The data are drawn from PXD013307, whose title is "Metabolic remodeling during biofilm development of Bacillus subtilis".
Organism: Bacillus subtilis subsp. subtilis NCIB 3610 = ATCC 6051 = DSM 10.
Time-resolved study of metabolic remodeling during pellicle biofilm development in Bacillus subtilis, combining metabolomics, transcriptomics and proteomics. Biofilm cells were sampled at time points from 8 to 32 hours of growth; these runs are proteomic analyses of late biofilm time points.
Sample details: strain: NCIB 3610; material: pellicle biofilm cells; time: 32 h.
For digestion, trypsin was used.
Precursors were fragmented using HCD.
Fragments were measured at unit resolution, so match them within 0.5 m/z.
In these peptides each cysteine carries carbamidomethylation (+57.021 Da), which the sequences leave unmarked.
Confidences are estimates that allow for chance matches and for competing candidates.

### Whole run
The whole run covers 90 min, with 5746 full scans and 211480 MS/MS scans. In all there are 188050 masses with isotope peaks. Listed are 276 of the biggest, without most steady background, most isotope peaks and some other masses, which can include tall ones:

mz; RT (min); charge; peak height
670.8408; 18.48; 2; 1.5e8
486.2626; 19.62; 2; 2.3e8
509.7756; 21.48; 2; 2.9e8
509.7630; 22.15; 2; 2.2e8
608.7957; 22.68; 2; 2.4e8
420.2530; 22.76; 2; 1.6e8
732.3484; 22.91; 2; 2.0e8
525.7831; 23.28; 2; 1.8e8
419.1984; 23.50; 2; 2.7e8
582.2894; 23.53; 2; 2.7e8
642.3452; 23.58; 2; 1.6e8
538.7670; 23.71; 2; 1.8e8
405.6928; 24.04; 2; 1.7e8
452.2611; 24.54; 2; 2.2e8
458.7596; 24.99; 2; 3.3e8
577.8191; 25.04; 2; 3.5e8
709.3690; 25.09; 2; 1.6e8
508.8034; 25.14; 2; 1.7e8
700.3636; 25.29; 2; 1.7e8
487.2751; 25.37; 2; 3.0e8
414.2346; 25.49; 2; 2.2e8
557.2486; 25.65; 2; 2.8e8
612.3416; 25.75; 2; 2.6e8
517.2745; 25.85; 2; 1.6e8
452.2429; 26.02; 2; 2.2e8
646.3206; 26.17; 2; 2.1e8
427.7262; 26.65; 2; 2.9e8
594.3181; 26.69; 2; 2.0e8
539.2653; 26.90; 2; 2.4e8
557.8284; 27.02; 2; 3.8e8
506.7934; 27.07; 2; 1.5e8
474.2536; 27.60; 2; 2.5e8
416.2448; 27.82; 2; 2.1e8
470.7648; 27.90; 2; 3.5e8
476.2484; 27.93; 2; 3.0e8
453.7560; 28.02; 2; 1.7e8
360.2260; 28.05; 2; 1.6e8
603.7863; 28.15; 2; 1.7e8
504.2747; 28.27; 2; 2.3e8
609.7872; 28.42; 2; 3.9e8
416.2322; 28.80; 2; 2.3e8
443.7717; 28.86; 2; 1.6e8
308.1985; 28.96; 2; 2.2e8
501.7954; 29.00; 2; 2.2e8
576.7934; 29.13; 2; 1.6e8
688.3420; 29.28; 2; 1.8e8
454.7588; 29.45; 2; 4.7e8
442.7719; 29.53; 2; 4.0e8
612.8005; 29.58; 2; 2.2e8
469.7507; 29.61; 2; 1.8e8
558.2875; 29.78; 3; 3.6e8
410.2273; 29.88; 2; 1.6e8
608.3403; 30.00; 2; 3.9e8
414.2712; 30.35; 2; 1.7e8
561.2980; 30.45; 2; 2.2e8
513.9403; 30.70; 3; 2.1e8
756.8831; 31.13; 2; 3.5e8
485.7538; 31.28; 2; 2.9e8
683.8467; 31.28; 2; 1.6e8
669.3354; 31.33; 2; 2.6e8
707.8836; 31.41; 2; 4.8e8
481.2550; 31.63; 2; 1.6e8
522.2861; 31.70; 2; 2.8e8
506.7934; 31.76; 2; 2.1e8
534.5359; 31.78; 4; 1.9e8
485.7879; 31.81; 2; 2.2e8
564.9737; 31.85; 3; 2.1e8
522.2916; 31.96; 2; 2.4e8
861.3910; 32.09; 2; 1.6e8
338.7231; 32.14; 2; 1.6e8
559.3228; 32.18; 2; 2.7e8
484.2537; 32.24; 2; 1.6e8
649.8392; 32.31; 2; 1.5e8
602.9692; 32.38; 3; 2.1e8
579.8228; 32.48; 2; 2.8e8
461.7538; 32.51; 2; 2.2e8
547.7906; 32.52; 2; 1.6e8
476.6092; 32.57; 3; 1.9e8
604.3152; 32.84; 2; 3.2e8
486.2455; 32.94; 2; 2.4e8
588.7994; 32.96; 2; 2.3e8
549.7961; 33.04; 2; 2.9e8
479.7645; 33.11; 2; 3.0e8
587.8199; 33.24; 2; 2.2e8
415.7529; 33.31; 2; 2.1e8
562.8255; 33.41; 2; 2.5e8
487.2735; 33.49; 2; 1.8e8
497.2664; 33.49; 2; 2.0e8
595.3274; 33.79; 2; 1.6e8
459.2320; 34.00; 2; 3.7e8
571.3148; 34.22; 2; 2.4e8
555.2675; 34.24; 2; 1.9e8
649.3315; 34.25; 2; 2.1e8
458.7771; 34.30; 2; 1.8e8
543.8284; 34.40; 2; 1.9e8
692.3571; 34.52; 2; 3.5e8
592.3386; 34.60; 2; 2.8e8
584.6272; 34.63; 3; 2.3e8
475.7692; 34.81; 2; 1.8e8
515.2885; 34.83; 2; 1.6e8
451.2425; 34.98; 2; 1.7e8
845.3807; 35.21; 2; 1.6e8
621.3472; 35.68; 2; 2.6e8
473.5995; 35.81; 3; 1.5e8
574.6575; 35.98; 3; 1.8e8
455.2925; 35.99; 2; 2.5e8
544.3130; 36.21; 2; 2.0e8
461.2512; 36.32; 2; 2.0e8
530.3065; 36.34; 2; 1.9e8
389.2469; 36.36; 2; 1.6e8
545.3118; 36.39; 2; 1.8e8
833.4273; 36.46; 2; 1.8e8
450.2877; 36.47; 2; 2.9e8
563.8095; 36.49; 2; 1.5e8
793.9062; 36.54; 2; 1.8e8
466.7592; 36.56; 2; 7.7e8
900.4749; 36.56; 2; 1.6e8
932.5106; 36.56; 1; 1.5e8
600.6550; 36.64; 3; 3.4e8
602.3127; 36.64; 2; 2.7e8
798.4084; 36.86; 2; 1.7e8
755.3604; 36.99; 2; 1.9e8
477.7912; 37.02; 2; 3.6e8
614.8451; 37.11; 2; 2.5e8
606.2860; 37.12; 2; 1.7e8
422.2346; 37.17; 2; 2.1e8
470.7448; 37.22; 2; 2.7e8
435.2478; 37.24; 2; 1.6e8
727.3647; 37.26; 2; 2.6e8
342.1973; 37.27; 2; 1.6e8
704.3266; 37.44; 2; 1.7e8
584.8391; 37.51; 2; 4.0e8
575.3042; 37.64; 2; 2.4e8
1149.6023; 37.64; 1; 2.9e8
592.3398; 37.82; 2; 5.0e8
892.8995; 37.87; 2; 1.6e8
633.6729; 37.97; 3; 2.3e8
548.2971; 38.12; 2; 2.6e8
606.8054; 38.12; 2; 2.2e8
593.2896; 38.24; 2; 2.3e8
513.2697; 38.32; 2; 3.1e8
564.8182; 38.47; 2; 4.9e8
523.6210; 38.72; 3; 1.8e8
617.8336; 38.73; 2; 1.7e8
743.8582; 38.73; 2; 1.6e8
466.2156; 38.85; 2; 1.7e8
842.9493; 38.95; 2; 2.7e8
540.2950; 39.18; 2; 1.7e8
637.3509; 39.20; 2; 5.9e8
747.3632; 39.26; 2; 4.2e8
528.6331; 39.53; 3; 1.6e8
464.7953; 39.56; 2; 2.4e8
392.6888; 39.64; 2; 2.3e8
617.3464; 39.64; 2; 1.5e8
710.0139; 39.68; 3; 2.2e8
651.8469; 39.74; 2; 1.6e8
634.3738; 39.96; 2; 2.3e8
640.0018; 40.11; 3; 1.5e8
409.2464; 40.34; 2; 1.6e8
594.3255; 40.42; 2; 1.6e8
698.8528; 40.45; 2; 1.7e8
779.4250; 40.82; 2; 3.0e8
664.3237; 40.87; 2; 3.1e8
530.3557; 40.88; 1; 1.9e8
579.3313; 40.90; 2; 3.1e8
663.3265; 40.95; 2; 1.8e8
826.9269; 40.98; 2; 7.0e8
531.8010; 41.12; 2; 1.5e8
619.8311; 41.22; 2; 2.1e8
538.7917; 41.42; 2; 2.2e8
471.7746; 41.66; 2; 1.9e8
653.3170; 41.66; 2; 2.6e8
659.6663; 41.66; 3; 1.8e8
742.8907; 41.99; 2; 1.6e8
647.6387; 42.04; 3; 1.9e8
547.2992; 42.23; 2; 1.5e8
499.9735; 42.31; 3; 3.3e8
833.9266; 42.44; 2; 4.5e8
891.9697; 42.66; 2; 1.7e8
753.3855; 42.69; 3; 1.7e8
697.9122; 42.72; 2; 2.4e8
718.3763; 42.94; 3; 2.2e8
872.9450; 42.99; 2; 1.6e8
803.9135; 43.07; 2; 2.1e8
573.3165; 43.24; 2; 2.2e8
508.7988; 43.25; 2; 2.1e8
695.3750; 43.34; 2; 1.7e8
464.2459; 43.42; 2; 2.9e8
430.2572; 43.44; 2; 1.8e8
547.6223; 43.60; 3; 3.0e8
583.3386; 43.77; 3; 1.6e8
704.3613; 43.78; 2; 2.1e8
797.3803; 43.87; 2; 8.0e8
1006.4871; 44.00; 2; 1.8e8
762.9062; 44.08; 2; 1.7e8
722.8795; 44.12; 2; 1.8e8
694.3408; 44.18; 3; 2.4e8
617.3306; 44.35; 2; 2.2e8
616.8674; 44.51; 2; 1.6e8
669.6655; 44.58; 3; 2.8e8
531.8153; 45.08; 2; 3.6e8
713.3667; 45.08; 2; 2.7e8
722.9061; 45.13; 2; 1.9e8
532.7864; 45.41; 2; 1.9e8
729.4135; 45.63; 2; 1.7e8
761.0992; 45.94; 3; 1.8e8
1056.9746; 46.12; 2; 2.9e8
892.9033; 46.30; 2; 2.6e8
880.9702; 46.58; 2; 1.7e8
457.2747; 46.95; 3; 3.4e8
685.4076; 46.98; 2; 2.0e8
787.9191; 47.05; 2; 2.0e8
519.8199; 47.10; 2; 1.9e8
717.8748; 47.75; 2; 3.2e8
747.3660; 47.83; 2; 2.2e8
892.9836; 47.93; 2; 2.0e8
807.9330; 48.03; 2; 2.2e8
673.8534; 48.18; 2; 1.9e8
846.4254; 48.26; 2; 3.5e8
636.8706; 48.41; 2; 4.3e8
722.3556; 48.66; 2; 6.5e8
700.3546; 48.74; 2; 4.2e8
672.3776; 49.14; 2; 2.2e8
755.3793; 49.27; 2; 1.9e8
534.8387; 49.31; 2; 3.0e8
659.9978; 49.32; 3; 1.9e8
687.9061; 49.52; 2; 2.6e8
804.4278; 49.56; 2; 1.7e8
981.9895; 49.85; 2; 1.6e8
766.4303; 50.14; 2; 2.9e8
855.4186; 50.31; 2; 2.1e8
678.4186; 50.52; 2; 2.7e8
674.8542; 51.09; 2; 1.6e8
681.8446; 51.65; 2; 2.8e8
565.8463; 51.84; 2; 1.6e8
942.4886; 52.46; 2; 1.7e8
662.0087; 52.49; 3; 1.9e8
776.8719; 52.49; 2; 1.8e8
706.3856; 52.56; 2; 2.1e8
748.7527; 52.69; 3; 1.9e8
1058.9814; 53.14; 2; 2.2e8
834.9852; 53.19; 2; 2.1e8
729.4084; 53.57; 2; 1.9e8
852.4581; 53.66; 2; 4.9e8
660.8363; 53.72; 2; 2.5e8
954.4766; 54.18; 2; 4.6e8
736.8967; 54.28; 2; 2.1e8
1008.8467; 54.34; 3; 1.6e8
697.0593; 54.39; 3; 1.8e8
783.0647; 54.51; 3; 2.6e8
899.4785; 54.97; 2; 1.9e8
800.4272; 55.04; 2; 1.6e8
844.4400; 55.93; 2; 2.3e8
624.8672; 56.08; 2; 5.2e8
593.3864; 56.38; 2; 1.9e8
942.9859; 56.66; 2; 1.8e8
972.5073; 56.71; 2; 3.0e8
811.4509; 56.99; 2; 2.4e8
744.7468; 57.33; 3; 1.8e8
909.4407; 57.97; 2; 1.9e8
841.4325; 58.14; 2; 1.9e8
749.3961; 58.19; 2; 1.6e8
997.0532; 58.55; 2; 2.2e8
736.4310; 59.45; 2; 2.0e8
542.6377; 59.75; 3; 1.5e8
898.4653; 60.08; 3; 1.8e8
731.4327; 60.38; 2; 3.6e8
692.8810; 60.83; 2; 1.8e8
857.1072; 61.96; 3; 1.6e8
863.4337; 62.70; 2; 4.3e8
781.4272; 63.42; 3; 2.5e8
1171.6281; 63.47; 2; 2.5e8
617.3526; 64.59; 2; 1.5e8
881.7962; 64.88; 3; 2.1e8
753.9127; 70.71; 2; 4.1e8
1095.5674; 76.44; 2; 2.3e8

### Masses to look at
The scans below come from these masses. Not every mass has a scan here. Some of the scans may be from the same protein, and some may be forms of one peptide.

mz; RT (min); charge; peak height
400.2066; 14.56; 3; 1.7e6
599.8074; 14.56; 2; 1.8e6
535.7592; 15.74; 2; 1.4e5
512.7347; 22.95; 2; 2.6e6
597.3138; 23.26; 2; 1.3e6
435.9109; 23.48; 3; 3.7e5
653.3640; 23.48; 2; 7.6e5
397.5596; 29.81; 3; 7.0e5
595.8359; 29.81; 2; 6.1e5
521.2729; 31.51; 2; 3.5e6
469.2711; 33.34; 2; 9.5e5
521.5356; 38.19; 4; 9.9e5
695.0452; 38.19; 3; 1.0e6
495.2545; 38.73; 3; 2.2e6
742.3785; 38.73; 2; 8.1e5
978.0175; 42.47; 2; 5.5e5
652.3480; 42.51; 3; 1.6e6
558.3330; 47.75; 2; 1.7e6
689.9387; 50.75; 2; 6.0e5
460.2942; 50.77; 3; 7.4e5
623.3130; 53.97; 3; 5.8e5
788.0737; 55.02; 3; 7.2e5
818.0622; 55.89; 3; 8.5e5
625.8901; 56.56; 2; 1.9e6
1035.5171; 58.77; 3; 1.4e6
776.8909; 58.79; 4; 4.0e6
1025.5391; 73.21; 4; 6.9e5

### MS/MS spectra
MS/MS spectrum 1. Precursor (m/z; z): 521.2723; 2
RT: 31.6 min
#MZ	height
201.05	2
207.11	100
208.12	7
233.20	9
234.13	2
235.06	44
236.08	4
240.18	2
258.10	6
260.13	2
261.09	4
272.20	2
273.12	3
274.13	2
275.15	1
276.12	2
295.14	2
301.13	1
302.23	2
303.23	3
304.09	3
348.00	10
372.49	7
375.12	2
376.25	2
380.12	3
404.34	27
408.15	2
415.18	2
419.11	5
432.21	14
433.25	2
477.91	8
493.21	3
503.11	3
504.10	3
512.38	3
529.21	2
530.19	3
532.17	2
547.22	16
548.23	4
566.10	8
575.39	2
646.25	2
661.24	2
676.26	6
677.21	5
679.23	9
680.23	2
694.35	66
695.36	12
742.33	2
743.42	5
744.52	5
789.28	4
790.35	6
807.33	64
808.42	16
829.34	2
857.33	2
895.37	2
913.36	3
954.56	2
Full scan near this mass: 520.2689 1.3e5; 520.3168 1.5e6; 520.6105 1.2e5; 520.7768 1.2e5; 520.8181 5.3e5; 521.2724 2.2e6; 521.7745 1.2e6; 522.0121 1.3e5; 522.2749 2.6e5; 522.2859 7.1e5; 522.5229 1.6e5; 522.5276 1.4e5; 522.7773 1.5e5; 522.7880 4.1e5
Identified fragments: y(2)+ = 276.12, y(3)+ = 432.21, y(4)+ = 547.22, y(5)+ = 694.35, y(6)+ = 807.33, y(6)++ = 404.34, y(7)++ = 477.91, b(2)+ = 235.06, y(2)-H2O+ = 258.10, y(4)-NH3+ = 530.19, y(5)-H2O+ = 676.26, y(6)-H2O+ = 789.28, y(6)-NH3+ = 790.35, a(2)+ = 207.11, b(3)+ or y(5)++ = 348.00, precursor-H2O++ = 512.38, y(3)+ isotope = 433.25, y(4)+ isotope = 548.23, y(5)+ isotope = 695.36, y(6)+ isotope = 808.42
ID: SFLFDREK
P(correct): 0.99
Other candidates: none close

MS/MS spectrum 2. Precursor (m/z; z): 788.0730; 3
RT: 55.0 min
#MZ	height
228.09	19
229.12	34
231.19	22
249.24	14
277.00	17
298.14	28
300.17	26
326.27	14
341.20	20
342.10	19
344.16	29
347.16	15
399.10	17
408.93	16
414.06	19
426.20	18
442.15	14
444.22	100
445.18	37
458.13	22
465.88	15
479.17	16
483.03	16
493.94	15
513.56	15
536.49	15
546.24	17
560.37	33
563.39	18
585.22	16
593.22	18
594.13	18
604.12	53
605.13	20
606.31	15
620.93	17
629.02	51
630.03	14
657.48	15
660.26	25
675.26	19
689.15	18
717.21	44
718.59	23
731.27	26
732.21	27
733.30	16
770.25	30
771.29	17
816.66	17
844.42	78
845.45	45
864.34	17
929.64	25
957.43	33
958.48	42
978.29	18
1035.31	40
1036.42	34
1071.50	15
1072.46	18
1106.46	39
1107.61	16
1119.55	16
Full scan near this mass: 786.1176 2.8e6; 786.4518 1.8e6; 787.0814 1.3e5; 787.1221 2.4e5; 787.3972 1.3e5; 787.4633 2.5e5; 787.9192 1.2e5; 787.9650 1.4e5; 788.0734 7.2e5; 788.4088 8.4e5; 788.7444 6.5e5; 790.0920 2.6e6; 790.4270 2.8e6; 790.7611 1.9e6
Identified fragments: y(3)+ = 347.16, y(4)+ = 444.22, y(5)+ = 604.12, y(6)+ = 717.21, y(7)+ = 864.34, y(8)+ = 978.29, y(9)+ = 1035.31, y(10)+ = 1106.46, y(15)++ = 816.66, y(20)++ = 1072.46, b(6)+ = 660.26, b(7)+ = 731.27, b(8)+ = 844.42, b(9)+ = 957.43, b(9)++ = 479.17, b(10)+ = 1071.50, b(10)++ = 536.49, b(11)++ = 593.22, b(12)++ = 629.02, y(4)+ isotope = 445.18, y(5)+ isotope = 605.13, b(8)+ isotope = 845.45, y(10)+ isotope = 1107.61
ID: AFGRLDALINNAAGNFICPAEK
P(correct): 0.99
Other candidates: none close

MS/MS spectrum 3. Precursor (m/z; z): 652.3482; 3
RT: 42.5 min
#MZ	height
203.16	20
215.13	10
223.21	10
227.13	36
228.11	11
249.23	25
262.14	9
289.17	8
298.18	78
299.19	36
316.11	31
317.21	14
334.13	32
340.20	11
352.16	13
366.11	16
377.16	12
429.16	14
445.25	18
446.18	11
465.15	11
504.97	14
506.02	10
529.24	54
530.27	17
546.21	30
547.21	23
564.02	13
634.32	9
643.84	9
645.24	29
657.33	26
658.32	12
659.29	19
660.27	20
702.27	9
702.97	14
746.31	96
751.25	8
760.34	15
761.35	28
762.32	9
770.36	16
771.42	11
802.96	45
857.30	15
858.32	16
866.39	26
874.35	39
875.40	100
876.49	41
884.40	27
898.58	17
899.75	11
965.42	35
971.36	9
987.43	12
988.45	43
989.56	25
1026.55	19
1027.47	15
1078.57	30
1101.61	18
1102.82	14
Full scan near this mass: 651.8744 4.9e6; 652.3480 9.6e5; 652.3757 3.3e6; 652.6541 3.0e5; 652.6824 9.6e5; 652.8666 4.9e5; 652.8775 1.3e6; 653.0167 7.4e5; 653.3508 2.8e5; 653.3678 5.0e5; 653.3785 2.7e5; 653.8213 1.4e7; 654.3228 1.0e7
Identified fragments: y(6)+ = 657.33, y(7)+ = 770.36, y(8)+ = 898.58, y(9)+ = 1026.55, y(11)++ = 645.24, y(12)++ = 702.27, y(13)++ = 746.31, y(15)++ = 884.40, b(3)+ = 352.16, b(3)-H2O+ or b(6)++ = 334.13, b(4)+ or b(8)++ = 465.15, y(5)+ or b(9)++ = 529.24, y(6)+ isotope = 658.32, y(8)+ isotope = 899.75, y(9)+ isotope = 1027.47
ID: TSYLSDYVQQIKPSGIR
P(correct): 0.99
Other candidates: none close

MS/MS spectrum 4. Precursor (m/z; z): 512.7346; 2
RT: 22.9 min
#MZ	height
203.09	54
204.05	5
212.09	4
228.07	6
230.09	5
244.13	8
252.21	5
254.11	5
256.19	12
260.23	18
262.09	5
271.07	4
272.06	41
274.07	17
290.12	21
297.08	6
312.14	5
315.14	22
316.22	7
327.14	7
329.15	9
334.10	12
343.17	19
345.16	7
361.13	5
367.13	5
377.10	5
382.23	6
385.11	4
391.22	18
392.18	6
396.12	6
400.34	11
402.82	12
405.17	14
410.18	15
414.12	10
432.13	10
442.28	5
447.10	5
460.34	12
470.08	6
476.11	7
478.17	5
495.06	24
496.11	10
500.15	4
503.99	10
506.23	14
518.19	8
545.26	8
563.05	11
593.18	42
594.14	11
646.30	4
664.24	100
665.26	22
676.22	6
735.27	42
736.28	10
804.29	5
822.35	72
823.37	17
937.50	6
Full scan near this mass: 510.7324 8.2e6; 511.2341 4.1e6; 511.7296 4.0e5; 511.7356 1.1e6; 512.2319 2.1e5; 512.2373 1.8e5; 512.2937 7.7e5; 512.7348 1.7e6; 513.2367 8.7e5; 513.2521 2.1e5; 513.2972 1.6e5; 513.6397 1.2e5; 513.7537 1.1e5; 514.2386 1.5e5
Identified fragments: y(2)+ = 260.23, y(3)+ = 391.22, y(4)+ = 506.23, y(5)+ = 593.18, y(5)++ = 297.08, y(6)+ = 664.24, y(7)+ = 735.27, y(8)+ = 822.35, y(9)+ = 937.50, b(2)+ = 203.09, b(3)+ = 290.12, b(4)+ = 361.13, b(5)+ = 432.13, y(6)-H2O+ = 646.30, y(8)-H2O+ = 804.29, b(3)-H2O+ = 272.06, b(4)-H2O+ = 343.17, b(5)-H2O+ = 414.12, a(3)+ = 262.09, precursor-H2O++ = 503.99, y(3)+ isotope = 392.18, y(5)+ isotope = 594.14, y(6)+ isotope = 665.26, y(7)+ isotope = 736.28, y(8)+ isotope = 823.37
ID: SDSAASDMIK
P(correct): 0.99
Other candidates: none close

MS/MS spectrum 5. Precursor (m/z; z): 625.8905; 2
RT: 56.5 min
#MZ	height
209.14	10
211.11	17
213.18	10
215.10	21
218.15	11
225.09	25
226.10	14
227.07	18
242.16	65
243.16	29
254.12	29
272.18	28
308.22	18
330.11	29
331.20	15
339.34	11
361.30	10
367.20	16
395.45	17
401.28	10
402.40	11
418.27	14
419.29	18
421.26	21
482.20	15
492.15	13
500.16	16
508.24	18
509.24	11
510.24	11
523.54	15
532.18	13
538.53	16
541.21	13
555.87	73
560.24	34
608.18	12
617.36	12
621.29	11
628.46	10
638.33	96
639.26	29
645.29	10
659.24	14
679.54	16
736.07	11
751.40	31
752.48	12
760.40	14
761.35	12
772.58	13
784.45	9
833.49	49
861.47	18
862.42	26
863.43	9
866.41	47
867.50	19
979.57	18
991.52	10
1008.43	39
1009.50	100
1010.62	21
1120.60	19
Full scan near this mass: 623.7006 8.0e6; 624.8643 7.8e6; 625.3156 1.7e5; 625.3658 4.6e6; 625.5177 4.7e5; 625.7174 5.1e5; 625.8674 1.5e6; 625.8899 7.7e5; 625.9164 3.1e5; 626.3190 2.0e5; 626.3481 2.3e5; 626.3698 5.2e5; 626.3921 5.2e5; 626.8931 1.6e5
Identified fragments: y(2)+ = 218.15, y(5)+ = 541.21, y(6)+ = 638.33, y(7)+ = 751.40, y(8)+ = 866.41, y(9)+ = 979.57, b(3)+ = 272.18, b(5)+ = 500.16, y(6)-NH3+ = 621.29, b(3)-H2O+ = 254.12, b(4)-H2O+ = 367.20, b(5)-H2O+ = 482.20, y(6)+ isotope = 639.26, y(7)+ isotope = 752.48, y(8)+ isotope = 867.50
ID: GITLDLPPIIAK
P(correct): 0.99
Other candidates: none close

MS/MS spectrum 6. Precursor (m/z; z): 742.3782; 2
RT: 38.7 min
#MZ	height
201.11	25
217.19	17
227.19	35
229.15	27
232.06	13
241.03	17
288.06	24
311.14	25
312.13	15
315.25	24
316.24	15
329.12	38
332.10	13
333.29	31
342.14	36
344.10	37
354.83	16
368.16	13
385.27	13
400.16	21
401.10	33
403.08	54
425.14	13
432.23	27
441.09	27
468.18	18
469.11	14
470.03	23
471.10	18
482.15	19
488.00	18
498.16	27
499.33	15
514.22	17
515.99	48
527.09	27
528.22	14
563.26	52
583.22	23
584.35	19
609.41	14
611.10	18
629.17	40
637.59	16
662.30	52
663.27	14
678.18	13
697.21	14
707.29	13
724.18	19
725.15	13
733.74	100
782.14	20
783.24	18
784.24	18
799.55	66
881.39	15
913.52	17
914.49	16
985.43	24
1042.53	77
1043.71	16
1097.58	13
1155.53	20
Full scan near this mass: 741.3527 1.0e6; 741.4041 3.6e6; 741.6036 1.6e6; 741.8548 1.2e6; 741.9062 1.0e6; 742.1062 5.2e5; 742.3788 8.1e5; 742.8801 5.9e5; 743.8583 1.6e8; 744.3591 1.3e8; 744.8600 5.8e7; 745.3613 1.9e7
Identified fragments: y(2)+ = 232.06, y(3)+ = 333.29, y(4)+ = 432.23, y(5)+ = 563.26, y(6)+ = 662.30, y(7)+ = 799.55, y(7)++ = 400.16, y(8)+ = 985.43, y(9)+ = 1042.53, y(10)+ = 1155.53, b(3)+ = 329.12, b(3)-H2O+ = 311.14, b(4)-NH3+ = 425.14, b(5)-NH3+ = 482.15, precursor-H2O++ = 733.74, y(6)+ isotope = 663.27, y(9)+ isotope = 1043.71
ID: QAELGWHVMVTGR
P(correct): 0.99
Other candidates: none close

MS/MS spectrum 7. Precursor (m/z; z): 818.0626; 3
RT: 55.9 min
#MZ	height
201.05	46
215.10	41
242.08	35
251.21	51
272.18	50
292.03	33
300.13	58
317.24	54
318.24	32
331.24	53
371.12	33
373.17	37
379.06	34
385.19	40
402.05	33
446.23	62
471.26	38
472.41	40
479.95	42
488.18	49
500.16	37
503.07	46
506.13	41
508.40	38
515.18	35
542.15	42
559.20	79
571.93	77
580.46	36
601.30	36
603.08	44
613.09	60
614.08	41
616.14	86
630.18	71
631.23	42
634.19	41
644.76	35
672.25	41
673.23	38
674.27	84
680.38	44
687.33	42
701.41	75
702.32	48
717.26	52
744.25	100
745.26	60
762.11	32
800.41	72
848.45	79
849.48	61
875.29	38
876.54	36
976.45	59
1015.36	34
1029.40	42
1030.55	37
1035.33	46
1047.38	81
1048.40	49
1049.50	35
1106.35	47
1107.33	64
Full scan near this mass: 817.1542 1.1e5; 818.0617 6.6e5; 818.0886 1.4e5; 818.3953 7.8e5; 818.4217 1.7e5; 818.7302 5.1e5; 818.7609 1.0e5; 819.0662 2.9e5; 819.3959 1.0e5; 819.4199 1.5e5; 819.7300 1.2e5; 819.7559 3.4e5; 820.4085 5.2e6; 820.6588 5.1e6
Identified fragments: y(3)+ = 317.24, y(4)+ = 446.23, y(5)+ = 559.20, y(6)+ = 630.18, y(7)+ = 701.41, y(8)+ = 848.45, y(9)+ = 976.45, y(10)+ = 1047.38, y(13)++ = 674.27, b(2)+ = 251.21, b(3)+ = 379.06, b(4)+ = 542.15, b(5)+ = 613.09, b(6)+ = 744.25, b(7)+ = 875.29, b(8)+ = 1035.33, b(9)+ = 1106.35, b(15)++ = 876.54, b(6)+ isotope = 745.26, y(10)+ isotope = 1048.40
ID: IHQYAMMCAPAMAQFAALEGLK
P(correct): 0.99
Other candidates: none close

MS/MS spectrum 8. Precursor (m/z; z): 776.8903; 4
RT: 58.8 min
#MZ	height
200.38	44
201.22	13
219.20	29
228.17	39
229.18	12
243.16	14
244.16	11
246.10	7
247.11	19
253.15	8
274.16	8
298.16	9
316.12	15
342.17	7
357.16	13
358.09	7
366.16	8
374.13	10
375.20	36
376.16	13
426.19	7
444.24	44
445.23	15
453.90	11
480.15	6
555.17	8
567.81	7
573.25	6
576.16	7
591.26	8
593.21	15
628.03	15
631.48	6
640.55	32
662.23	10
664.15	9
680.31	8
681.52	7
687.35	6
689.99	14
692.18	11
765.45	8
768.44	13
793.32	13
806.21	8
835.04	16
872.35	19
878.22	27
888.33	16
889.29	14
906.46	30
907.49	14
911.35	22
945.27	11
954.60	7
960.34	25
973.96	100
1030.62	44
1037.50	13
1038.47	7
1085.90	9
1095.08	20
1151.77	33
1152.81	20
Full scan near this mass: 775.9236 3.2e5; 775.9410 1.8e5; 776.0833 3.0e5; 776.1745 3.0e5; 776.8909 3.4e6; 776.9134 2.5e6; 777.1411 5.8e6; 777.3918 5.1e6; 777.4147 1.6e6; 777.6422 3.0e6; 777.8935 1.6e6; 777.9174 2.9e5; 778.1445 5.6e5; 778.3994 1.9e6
Identified fragments: y(4)+ = 444.24, y(5)+ = 591.26, y(12)++ = 628.03, y(16)++ = 888.33, y(17)++ = 945.27, y(18)++ = 973.96, y(21)++ = 1151.77, y(23)+++ = 835.04, b(2)+ = 228.17, b(3)+ = 375.20, y(2)-NH3+ = 243.16, y(4)-H2O+ = 426.19, y(5)-H2O+ = 573.25, y(8)-H2O+ = 954.60, b(3)-H2O+ = 357.16, a(2)+ = 200.38, b(3)+ isotope = 376.16, y(4)+ isotope = 445.23
ID: NLFVESLNEIGLSCHHPGGAFYAFPSIK
P(correct): 0.99
Other candidates: none close

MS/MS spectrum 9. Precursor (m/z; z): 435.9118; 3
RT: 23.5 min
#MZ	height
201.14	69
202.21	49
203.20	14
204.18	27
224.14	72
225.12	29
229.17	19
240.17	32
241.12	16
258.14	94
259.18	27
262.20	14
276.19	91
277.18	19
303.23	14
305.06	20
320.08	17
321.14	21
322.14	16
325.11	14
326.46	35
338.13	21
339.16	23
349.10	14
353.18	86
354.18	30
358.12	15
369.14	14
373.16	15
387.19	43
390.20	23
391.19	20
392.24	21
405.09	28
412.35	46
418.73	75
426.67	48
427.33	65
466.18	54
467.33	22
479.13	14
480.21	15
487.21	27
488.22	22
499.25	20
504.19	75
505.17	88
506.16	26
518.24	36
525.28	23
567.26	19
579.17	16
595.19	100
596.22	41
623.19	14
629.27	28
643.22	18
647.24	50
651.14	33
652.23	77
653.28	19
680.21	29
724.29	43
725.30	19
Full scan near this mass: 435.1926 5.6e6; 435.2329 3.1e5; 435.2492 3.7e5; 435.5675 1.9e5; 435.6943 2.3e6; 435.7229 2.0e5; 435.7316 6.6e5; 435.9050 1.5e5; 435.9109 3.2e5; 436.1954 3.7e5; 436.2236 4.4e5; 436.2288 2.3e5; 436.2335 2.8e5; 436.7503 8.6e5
Identified fragments: y(2)+ = 204.18, y(4)+ = 392.24, y(5)+ = 479.13, y(7)+ = 623.19, y(8)+ = 680.21, y(11)++ = 504.19, b(4)+ = 412.35, b(5)+ = 525.28
ID: KAVIITGGSSGMGK
P(correct): 0.90
Other candidates: none close

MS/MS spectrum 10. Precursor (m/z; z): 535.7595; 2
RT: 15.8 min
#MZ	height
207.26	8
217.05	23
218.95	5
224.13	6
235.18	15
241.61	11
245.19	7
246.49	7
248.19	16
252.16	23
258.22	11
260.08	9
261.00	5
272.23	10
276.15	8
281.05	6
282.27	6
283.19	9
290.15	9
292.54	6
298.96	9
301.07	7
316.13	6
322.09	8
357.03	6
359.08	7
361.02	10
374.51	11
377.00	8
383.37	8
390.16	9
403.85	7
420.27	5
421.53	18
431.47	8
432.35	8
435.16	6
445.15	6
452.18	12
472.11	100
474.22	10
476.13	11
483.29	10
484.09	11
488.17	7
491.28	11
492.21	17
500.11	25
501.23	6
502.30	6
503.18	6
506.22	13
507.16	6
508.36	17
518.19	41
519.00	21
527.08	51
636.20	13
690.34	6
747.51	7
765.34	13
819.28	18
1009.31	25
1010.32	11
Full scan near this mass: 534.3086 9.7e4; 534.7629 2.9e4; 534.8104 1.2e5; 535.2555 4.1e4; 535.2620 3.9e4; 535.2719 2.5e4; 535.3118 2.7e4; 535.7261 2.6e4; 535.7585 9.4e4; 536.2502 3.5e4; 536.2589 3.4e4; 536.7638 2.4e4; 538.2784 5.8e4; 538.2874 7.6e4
Identified fragments: y(2)+ = 248.19, y(4)+ = 506.22, y(6)+ = 690.34, y(7)+ = 819.28, b(2)+ = 252.16, b(4)+ = 452.18, b(5)++ = 283.19, y(4)-H2O+ = 488.17, b(2)-NH3+ = 235.18, b(4)-NH3+ = 435.16, a(2)+ = 224.13, precursor-H2O++ = 527.08
ID: NHEALEETK
P(correct): 0.99
Other candidates: none close

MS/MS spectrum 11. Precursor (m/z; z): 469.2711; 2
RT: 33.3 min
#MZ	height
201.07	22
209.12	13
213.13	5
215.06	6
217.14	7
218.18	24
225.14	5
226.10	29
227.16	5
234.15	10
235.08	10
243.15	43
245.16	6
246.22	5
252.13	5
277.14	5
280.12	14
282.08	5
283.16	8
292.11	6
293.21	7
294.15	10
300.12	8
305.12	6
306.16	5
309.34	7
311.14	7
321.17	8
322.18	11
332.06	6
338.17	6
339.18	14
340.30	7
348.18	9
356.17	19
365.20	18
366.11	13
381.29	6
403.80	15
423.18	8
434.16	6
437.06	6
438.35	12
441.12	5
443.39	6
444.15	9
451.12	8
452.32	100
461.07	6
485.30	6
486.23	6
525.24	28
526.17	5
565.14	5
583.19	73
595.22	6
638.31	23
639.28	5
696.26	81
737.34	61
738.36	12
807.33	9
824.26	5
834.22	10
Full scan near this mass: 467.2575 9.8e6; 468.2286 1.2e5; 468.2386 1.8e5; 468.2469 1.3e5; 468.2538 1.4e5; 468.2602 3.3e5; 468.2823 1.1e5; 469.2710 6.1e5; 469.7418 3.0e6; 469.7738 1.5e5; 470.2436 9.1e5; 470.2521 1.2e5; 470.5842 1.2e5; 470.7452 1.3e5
Identified fragments: y(2)+ = 234.15, y(3)+ = 381.29, y(4)+ = 438.35, y(5)+ = 525.24, y(6)+ = 638.31, y(7)+ = 737.34, b(2)+ = 201.07, b(3)+ = 300.12, y(2)-NH3+ = 217.14, b(3)-H2O+ = 282.08, b(3)-NH3+ = 283.16, y(5)+ isotope = 526.17, y(6)+ isotope = 639.28, y(7)+ isotope = 738.36
ID: TVVISGFSK
P(correct): 0.99
Other candidates: none close

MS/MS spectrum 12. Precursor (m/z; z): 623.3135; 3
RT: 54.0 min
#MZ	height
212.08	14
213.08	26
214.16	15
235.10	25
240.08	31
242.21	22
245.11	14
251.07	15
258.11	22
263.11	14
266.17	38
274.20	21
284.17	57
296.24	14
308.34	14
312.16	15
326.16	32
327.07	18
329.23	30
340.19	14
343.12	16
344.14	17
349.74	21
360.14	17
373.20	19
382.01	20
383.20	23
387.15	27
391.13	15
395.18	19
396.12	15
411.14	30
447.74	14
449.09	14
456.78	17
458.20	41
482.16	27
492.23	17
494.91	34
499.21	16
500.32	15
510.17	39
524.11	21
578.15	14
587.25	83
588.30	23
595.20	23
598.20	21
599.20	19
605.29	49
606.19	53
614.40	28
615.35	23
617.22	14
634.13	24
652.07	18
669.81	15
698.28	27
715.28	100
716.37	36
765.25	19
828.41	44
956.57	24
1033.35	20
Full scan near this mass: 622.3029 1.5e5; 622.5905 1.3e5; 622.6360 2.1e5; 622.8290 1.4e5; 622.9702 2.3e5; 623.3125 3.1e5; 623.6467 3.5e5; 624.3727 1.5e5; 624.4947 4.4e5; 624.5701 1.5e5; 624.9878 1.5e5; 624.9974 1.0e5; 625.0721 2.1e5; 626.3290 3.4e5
Identified fragments: y(2)+ = 274.20, y(3)+ = 387.15, y(4)+ = 458.20, y(5)+ = 587.25, y(6)+ = 715.28, y(7)+ = 828.41, y(8)+ = 956.57, b(3)+ = 411.14, b(4)+ = 482.16, b(8)++ = 456.78, y(6)-NH3+ = 698.28, b(7)-H2O+ = 765.25, b(8)-H2O++ = 447.74, precursor-H2O+++ = 617.22, y(5)+ isotope = 588.30, y(6)+ isotope = 716.37
ID: CSYATSIEQLQEALVR
P(correct): 0.99
Other candidates: none close

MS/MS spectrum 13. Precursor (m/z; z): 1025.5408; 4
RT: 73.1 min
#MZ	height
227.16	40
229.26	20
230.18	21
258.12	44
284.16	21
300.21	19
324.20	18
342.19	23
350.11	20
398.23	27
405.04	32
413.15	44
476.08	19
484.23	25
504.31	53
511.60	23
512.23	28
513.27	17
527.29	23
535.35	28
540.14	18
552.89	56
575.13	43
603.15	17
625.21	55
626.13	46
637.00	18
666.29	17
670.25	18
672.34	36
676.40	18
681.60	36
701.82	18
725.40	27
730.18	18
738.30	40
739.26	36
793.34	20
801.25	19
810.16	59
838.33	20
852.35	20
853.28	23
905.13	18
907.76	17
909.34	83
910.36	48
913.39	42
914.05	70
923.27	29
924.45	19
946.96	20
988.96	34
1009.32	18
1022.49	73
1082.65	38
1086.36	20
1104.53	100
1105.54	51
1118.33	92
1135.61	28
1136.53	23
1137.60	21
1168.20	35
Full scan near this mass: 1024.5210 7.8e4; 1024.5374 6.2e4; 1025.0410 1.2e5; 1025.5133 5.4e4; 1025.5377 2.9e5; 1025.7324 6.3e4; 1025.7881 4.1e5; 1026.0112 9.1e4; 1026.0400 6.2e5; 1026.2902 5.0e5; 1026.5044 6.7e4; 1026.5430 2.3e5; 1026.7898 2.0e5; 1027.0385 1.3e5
Identified fragments: y(5)+ = 535.35, y(6)+ = 672.34, y(9)++ = 504.31, y(10)+ = 1104.53, y(10)++ = 552.89, y(13)++ = 666.29, y(14)++ = 701.82, y(21)++ = 1082.65, y(22)++ = 1118.33, y(28)+++ = 988.96, b(3)+ = 284.16, b(4)+ = 398.23, b(9)+ = 909.34, b(10)+ = 1022.49, b(11)+ = 1135.61, b(8)-NH3+ = 793.34, b(8)+ or b(15)++ = 810.16, b(9)+ isotope = 910.36, y(10)+ isotope = 1105.54, b(11)+ isotope = 1136.53
ID: AIVNPGEEVIIPEPCFVAYDALVSLAGGIPVHVHTTADK
P(correct): 0.90
Other candidates: none close

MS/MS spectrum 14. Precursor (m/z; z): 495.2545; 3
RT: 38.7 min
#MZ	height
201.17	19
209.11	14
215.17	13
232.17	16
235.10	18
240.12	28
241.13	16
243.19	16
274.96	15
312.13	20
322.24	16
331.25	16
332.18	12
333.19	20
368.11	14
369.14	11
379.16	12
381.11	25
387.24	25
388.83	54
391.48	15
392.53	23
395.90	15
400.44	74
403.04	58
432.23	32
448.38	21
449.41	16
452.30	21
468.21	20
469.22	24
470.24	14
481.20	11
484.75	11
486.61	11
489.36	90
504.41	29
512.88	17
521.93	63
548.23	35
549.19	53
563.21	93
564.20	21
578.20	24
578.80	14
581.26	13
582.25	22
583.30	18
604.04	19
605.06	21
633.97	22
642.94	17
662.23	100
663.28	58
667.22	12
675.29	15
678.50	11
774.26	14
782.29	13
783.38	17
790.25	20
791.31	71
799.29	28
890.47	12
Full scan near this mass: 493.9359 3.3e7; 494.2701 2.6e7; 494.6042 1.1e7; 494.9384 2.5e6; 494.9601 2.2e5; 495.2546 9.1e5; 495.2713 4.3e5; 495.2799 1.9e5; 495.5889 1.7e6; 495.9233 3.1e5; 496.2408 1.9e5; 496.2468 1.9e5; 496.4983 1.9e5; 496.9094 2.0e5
Same neutral mass as scan 6, at another charge and at about the same time. Shared peaks include that scan's y(2)+, y(3)+, y(4)+, y(5)+, y(6)+, y(7)+ and y(7)++.
Identified fragments: y(2)+ = 232.17, y(3)+ = 333.19, y(4)+ = 432.23, y(5)+ = 563.21, y(6)+ = 662.23, y(7)+ = 799.29, y(7)++ = 400.44, y(9)++ = 521.93, y(10)++ = 578.20, y(11)++ = 642.94, y(12)++ = 678.50, b(5)-H2O+ = 481.20, precursor-H2O+++ = 489.36, y(5)+ isotope = 564.20
ID: QAELGWHVMVTGR
P(correct): 0.99
Other candidates: none close

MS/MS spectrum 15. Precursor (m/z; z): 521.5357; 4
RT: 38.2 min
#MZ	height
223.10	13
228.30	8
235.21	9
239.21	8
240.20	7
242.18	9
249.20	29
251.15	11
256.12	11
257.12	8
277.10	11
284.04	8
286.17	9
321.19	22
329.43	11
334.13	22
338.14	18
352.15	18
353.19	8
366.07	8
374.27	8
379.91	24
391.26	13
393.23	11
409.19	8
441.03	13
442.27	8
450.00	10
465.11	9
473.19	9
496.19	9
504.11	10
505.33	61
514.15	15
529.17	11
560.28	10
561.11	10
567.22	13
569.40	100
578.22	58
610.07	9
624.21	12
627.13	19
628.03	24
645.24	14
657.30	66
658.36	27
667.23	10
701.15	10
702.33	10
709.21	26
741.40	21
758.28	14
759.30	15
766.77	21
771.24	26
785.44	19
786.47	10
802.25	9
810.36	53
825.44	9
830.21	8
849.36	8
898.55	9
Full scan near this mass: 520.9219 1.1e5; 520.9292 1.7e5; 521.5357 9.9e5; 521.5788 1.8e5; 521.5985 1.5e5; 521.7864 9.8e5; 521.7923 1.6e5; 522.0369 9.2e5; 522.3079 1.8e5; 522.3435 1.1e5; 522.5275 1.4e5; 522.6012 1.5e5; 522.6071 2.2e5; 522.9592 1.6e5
Against scan 3, this peptide measures about 128.09 Da heavier. Recurring here: scan 3's b(3)+. Shifted by that mass, divided by the ion's charge: scan 3's y(6)+ to 785.44 (y(7)+ here), y(7)+ to 898.55 (y(8)+ here), y(11)++ to 709.21 (y(12)++ here), y(13)++ to 810.36 (y(14)++ here).
Identified fragments: y(4)+ = 473.19, y(5)+ = 560.28, y(6)+ = 657.30, y(7)+ = 785.44, y(8)+ = 898.55, y(12)++ = 709.21, y(14)++ = 810.36, b(3)+ = 352.15, b(4)+ = 465.11, b(6)+ = 667.23, b(7)+ = 830.21, b(9)++ = 529.17, y(2)-NH3+ = 286.17, b(3)-H2O+ or b(6)++ = 334.13, y(10)++ or y(15)+++ = 578.22, y(6)+ isotope = 658.36, y(7)+ isotope = 786.47
ID: TSYLSDYVQQIKPSGIRK
P(correct): 0.99
Other candidates: none close

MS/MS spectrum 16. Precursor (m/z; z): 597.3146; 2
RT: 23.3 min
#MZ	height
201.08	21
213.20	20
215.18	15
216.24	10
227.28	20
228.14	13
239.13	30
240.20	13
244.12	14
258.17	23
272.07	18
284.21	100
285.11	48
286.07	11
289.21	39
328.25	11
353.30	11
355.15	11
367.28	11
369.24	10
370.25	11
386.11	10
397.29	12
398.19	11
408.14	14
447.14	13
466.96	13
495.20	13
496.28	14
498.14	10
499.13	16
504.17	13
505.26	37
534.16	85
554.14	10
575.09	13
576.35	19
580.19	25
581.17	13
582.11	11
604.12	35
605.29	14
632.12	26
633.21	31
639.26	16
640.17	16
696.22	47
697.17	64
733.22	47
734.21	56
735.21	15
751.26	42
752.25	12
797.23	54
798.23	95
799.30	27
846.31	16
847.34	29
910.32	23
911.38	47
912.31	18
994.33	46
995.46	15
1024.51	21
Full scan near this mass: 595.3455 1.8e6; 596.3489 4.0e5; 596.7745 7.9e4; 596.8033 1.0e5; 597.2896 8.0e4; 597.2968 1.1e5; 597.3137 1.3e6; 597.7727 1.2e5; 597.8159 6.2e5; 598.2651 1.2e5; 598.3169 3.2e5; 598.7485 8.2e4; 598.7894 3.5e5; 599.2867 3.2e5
Identified fragments: y(4)+ = 408.14, y(5)+ = 495.20, y(7)+ = 639.26, y(8)+ = 696.22, y(9)+ = 797.23, y(10)+ = 910.32, b(3)+ = 284.21, b(4)+ = 397.29, b(5)+ = 498.14, a(4)+ = 369.24
ID: AVIITGGSSGM(ox)GK
P(correct): 0.99
Other candidates: none close

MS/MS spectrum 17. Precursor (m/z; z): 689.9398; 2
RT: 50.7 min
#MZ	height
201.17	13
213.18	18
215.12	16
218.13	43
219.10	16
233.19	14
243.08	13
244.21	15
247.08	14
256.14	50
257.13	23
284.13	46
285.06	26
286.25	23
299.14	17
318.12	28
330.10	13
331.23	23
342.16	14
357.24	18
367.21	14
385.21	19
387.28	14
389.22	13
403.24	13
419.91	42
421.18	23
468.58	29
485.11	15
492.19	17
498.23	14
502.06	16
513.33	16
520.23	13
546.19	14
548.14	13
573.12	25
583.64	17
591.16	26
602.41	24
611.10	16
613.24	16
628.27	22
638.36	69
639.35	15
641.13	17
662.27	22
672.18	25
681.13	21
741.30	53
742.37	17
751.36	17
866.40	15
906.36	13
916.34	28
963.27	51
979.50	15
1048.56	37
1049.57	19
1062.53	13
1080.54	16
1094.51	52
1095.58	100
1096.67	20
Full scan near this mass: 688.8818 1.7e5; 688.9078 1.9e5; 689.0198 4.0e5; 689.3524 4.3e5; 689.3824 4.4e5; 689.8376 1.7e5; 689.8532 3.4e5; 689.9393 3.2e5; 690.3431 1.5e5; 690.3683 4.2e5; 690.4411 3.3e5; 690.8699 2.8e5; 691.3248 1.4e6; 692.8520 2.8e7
Against scan 5, the neutral mass is about 128.10 Da heavier. The peaks in common include that scan's y(2)+, y(6)+, y(7)+, y(8)+ and y(9)+. Shifted by that mass: that scan's b(5)+ to 628.27 (b(6)+ here).
Identified fragments: y(2)+ = 218.13, y(3)+ = 331.23, y(6)+ = 638.36, y(7)+ = 751.36, y(8)+ = 866.40, y(9)+ = 979.50, y(10)+ = 1080.54, b(3)+ = 299.14, b(5)+ = 513.33, b(6)+ = 628.27, b(7)+ = 741.30, b(8)++ = 419.91, b(10)+ = 1048.56, precursor-H2O++ = 681.13, y(6)+ isotope = 639.35, b(7)+ isotope = 742.37, b(10)+ isotope = 1049.57
ID: KGITLDLPPIIAK
P(correct): 0.99
Other candidates: none close

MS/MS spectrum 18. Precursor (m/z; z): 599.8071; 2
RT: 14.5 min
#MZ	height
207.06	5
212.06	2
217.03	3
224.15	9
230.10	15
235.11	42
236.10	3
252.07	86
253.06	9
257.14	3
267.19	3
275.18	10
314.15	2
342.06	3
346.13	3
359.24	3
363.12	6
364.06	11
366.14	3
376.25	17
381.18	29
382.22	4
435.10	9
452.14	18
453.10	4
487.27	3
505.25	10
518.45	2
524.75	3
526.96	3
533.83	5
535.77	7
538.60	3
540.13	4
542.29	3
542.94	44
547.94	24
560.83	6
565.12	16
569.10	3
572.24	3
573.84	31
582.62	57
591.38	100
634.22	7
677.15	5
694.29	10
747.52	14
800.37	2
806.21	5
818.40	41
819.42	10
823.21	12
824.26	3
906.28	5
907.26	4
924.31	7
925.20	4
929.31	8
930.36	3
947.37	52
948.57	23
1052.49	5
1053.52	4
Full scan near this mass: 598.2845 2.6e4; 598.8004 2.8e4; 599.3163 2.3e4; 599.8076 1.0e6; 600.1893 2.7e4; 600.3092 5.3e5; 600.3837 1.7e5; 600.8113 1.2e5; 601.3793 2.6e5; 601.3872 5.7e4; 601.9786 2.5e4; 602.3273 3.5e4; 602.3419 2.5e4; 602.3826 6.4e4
Relative to scan 10, the neutral mass is about 128.10 Da heavier. Shared peaks include scan 10's b(2)+ and b(4)+. Shifted by that mass: scan 10's y(2)+ to 376.25 (y(3)+ here), y(4)+ to 634.22 (y(5)+ here), y(6)+ to 818.40 (y(7)+ here), y(7)+ to 947.37 (y(8)+ here).
Identified fragments: y(2)+ = 275.18, y(3)+ = 376.25, y(4)+ = 505.25, y(5)+ = 634.22, y(6)+ = 747.52, y(7)+ = 818.40, y(8)+ = 947.37, y(9)++ = 542.94, b(2)+ = 252.07, b(3)+ = 381.18, b(4)+ = 452.14, b(5)+ = 565.12, b(6)+ = 694.29, b(7)+ = 823.21, b(8)+ = 924.31, b(9)+ = 1052.49, y(2)-H2O+ = 257.14, y(3)-NH3+ = 359.24, y(4)-H2O+ = 487.27, y(7)-H2O+ = 800.37, b(2)-NH3+ = 235.11, b(3)-H2O+ = 363.12, b(3)-NH3+ = 364.06, b(4)-NH3+ = 435.10, b(7)-NH3+ = 806.21, b(8)-H2O+ = 906.28, a(2)+ = 224.15, b(3)+ isotope = 382.22, b(4)+ isotope = 453.10, y(7)+ isotope = 819.42, b(7)+ isotope = 824.26, b(8)+ isotope = 925.20, b(9)+ isotope = 1053.52
ID: NHEALEETKK
P(correct): 0.99
Other candidates: none close

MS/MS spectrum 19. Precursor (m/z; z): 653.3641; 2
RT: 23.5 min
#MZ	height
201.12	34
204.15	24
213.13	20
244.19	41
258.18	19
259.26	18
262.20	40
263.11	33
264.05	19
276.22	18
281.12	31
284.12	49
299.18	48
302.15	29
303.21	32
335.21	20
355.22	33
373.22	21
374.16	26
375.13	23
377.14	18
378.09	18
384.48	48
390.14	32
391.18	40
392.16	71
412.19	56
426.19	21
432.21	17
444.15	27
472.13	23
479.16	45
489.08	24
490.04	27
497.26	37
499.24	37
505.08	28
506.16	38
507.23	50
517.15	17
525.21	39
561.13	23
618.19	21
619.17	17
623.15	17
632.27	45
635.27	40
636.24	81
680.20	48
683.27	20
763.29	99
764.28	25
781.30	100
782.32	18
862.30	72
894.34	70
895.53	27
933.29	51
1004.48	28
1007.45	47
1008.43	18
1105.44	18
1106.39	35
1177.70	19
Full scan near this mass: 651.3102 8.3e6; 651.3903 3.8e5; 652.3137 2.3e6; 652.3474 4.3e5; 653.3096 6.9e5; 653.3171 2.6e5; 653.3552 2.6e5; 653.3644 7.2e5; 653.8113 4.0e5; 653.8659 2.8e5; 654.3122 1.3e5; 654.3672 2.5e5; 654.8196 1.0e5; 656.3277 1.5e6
The same neutral mass as scan 9, at another charge and at about the same time. Recurring here: that scan's b(4)+, b(5)+, y(2)+, y(4)+, y(5)+, y(7)+ and y(8)+.
Identified fragments: y(2)+ = 204.15, y(3)+ = 335.21, y(4)+ = 392.16, y(5)+ = 479.16, y(7)+ = 623.15, y(8)+ = 680.20, y(9)+ = 781.30, y(9)++ = 391.18, y(10)+ = 894.34, y(11)+ = 1007.45, y(12)+ = 1106.39, b(3)+ = 299.18, b(4)+ = 412.19, b(5)+ = 525.21, b(7)+ = 683.27, y(4)-H2O+ = 374.16, b(3)-H2O+ = 281.12, b(5)-H2O+ = 507.23, a(5)+ = 497.26, y(9)+ isotope = 782.32, y(10)+ isotope = 895.53, y(11)+ isotope = 1008.43
ID: KAVIITGGSSGMGK
P(correct): 0.99
Other candidates: none close

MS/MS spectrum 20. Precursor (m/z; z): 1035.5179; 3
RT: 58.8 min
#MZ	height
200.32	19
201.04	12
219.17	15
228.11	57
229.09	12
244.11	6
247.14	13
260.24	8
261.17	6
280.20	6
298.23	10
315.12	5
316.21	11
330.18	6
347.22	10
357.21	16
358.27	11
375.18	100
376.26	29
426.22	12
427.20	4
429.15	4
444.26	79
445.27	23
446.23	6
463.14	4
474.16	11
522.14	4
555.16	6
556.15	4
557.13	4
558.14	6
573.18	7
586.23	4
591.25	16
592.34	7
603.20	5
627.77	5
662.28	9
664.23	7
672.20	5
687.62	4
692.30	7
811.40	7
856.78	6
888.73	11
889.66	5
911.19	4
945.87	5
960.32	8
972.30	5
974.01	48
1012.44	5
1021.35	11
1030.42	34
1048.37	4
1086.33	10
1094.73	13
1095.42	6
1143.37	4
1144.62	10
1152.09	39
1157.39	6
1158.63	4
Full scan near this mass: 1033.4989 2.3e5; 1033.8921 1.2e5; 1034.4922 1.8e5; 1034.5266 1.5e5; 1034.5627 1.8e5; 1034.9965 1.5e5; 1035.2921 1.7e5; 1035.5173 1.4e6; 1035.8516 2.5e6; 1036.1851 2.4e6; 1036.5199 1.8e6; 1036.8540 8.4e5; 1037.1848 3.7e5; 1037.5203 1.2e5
Same neutral mass as scan 8, at another charge and at about the same time. The peaks in common include that scan's b(2)+, b(3)+, y(4)+, y(5)+, y(12)++ and y(16)++.
Identified fragments: y(2)+ = 260.24, y(3)+ = 347.22, y(4)+ = 444.26, y(5)+ = 591.25, y(6)+ = 662.28, y(12)++ = 627.77, y(16)++ = 888.73, y(19)++ = 1030.42, y(20)++ = 1094.73, b(2)+ = 228.11, b(3)+ = 375.18, b(4)+ = 474.16, b(5)+ = 603.20, y(3)-NH3+ = 330.18, y(4)-H2O+ = 426.22, b(3)-H2O+ = 357.21, b(5)-NH3+ = 586.23, b(3)+ isotope = 376.26, y(4)+ isotope = 445.27, y(5)+ isotope = 592.34
ID: NLFVESLNEIGLSCHHPGGAFYAFPSIK
P(correct): 0.99
Other candidates: none close

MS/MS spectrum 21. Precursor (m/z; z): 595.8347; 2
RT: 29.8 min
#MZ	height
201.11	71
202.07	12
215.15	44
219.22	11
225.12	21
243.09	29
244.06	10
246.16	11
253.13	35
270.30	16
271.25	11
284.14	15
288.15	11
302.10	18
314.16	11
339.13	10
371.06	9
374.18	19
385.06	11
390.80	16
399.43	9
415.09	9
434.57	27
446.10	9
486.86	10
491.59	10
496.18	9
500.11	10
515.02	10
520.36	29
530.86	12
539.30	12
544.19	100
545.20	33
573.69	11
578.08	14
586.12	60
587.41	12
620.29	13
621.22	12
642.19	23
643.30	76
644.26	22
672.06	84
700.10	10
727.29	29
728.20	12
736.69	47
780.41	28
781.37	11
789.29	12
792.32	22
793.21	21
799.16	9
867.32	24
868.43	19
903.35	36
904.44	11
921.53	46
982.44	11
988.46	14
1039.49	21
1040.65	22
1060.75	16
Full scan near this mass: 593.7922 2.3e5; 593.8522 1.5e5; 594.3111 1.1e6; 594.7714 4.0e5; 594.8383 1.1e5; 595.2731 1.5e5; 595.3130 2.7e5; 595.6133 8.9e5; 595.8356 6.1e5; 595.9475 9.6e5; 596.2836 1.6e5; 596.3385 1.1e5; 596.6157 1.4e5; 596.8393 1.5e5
Identified fragments: y(2)+ = 288.15, y(5)+ = 620.29, y(7)+ = 792.32, y(8)+ = 921.53, y(9)++ = 539.30, b(4)+ = 500.11, b(6)+ = 642.19, b(7)+ = 789.29, b(8)+ = 903.35, b(2)-NH3+ = 253.13, a(3)+ = 371.06, b(8)+ isotope = 904.44
ID: IRETAAFNLR
P(correct): 0.99
Other candidates: none close

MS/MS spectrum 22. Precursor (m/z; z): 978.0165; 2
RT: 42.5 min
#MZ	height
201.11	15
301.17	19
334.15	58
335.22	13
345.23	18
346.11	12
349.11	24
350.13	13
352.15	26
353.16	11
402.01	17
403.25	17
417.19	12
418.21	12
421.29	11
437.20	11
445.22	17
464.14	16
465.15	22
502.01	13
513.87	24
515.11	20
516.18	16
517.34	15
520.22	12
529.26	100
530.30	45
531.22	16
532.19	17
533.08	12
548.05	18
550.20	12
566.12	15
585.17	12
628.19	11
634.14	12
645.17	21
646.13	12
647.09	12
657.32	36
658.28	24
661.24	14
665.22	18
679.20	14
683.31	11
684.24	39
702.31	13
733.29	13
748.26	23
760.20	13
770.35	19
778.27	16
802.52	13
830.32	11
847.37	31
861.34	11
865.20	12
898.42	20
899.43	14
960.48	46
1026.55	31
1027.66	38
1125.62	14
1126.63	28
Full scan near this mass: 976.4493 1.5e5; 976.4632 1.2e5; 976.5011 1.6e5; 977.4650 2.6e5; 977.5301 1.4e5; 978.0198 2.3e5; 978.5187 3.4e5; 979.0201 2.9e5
The same neutral mass as scan 3, in a different charge state and at about the same time. The peaks in common include that scan's b(3)+, y(6)+, y(7)+, y(8)+, y(9)+ and y(12)++.
Identified fragments: y(3)+ = 345.23, y(5)+ = 529.26, y(6)+ = 657.32, y(7)+ = 770.35, y(8)+ = 898.42, y(9)+ = 1026.55, y(9)++ = 513.87, y(10)+ = 1125.62, y(12)++ = 702.31, y(14)++ = 802.52, b(3)+ = 352.15, b(4)+ = 465.15, b(7)+ = 830.32, b(3)-H2O+ = 334.15, a(4)+ = 437.20, y(5)+ isotope = 530.30, y(8)+ isotope = 899.43
ID: TSYLSDYVQQIKPSGIR
P(correct): 0.99
Other candidates: none close

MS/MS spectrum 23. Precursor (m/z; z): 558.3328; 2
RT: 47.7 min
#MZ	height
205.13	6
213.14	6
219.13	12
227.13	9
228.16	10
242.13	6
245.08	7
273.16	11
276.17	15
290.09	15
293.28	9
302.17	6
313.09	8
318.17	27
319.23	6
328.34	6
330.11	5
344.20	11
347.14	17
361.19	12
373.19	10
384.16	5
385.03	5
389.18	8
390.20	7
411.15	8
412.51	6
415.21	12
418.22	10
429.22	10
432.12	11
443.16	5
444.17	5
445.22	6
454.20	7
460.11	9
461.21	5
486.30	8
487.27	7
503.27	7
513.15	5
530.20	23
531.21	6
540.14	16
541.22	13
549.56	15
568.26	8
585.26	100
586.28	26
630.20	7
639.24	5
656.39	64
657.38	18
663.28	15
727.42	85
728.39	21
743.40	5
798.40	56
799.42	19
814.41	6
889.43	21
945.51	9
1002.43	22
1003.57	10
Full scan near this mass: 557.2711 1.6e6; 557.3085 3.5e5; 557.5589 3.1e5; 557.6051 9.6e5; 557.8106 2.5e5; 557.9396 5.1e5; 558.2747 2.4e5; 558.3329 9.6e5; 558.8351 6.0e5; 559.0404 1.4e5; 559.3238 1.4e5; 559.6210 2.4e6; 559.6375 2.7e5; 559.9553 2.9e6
Identified fragments: y(5)+ = 585.26, y(5)++ = 293.28, y(6)+ = 656.39, y(7)+ = 727.42, y(8)+ = 798.40, y(9)+ = 945.51, y(10)+ = 1002.43, b(3)+ = 318.17, b(4)+ = 389.18, b(5)+ = 460.11, b(6)+ = 531.21, y(3)-NH3+ = 384.16, y(5)-NH3+ = 568.26, y(6)-NH3+ = 639.24, b(6)-H2O+ = 513.15, a(3)+ = 290.09, a(4)+ = 361.19, a(6)+ = 503.27, precursor-H2O++ = 549.56, y(5)+ isotope = 586.28, y(6)+ isotope = 657.38, y(7)+ isotope = 728.39, y(8)+ isotope = 799.42, y(10)+ isotope = 1003.57
ID: LGFAAAPSLLR
P(correct): 0.99
Other candidates: none close

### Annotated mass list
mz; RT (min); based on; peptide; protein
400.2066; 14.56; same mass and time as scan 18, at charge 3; NHEALEETKK; fadH
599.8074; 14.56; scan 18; NHEALEETKK; fadH
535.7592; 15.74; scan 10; NHEALEETK; fadH
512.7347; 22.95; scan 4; SDSAASDMIK; fadH
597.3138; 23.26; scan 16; AVIITGGSSGM(ox)GK; fadH
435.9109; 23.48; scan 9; KAVIITGGSSGMGK; fadH
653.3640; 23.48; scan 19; KAVIITGGSSGMGK; fadH
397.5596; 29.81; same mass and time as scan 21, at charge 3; IRETAAFNLR; ytpQ
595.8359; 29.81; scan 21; IRETAAFNLR; ytpQ
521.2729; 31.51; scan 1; SFLFDREK; ytpQ
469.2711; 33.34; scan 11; TVVISGFSK; yugH
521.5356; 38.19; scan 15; TSYLSDYVQQIKPSGIRK; yugH
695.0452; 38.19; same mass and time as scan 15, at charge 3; TSYLSDYVQQIKPSGIRK; yugH
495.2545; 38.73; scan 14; QAELGWHVMVTGR; fadH
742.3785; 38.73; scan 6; QAELGWHVMVTGR; fadH
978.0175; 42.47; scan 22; TSYLSDYVQQIKPSGIR; yugH
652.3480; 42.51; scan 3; TSYLSDYVQQIKPSGIR; yugH
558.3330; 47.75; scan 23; LGFAAAPSLLR; yugH
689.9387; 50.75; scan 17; KGITLDLPPIIAK; ytpQ
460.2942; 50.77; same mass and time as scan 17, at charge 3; KGITLDLPPIIAK; ytpQ
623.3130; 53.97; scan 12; CSYATSIEQLQEALVR; yugH
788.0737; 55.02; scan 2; AFGRLDALINNAAGNFICPAEK; fadH
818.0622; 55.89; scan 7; IHQYAMMCAPAMAQFAALEGLK; yugH
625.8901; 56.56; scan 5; GITLDLPPIIAK; ytpQ
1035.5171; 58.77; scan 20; NLFVESLNEIGLSCHHPGGAFYAFPSIK; yugH
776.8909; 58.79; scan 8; NLFVESLNEIGLSCHHPGGAFYAFPSIK; yugH
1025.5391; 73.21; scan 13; AIVNPGEEVIIPEPCFVAYDALVSLAGGIPVHVHTTADK; yugH

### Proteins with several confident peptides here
- Scans 1, 5, 17 and 21: 4 peptides of UPF0354 protein YtpQ (ytpQ, O34496). These scans cover residues 22-29, 41-53 and 148-157 of its 269 residues.
- Scans 2, 4, 6, 9, 10, 14, 16, 18 and 19: 7 peptides of Probable 2,4-dienoyl-CoA reductase [(2E)-enoyl-CoA-producing] (fadH, O34717). These scans cover residues 4-17, 23-45, 63-72 and 77-98 of its 254 residues.
- Scans 3, 7, 8, 11, 12, 13, 15, 20, 22 and 23: 8 peptides of Putative aminotransferase YugH (yugH, Q795M6). These scans cover residues 2-19, 108-146, 226-234, 243-253, 259-280, 298-325 and 362-377 of its 386 residues.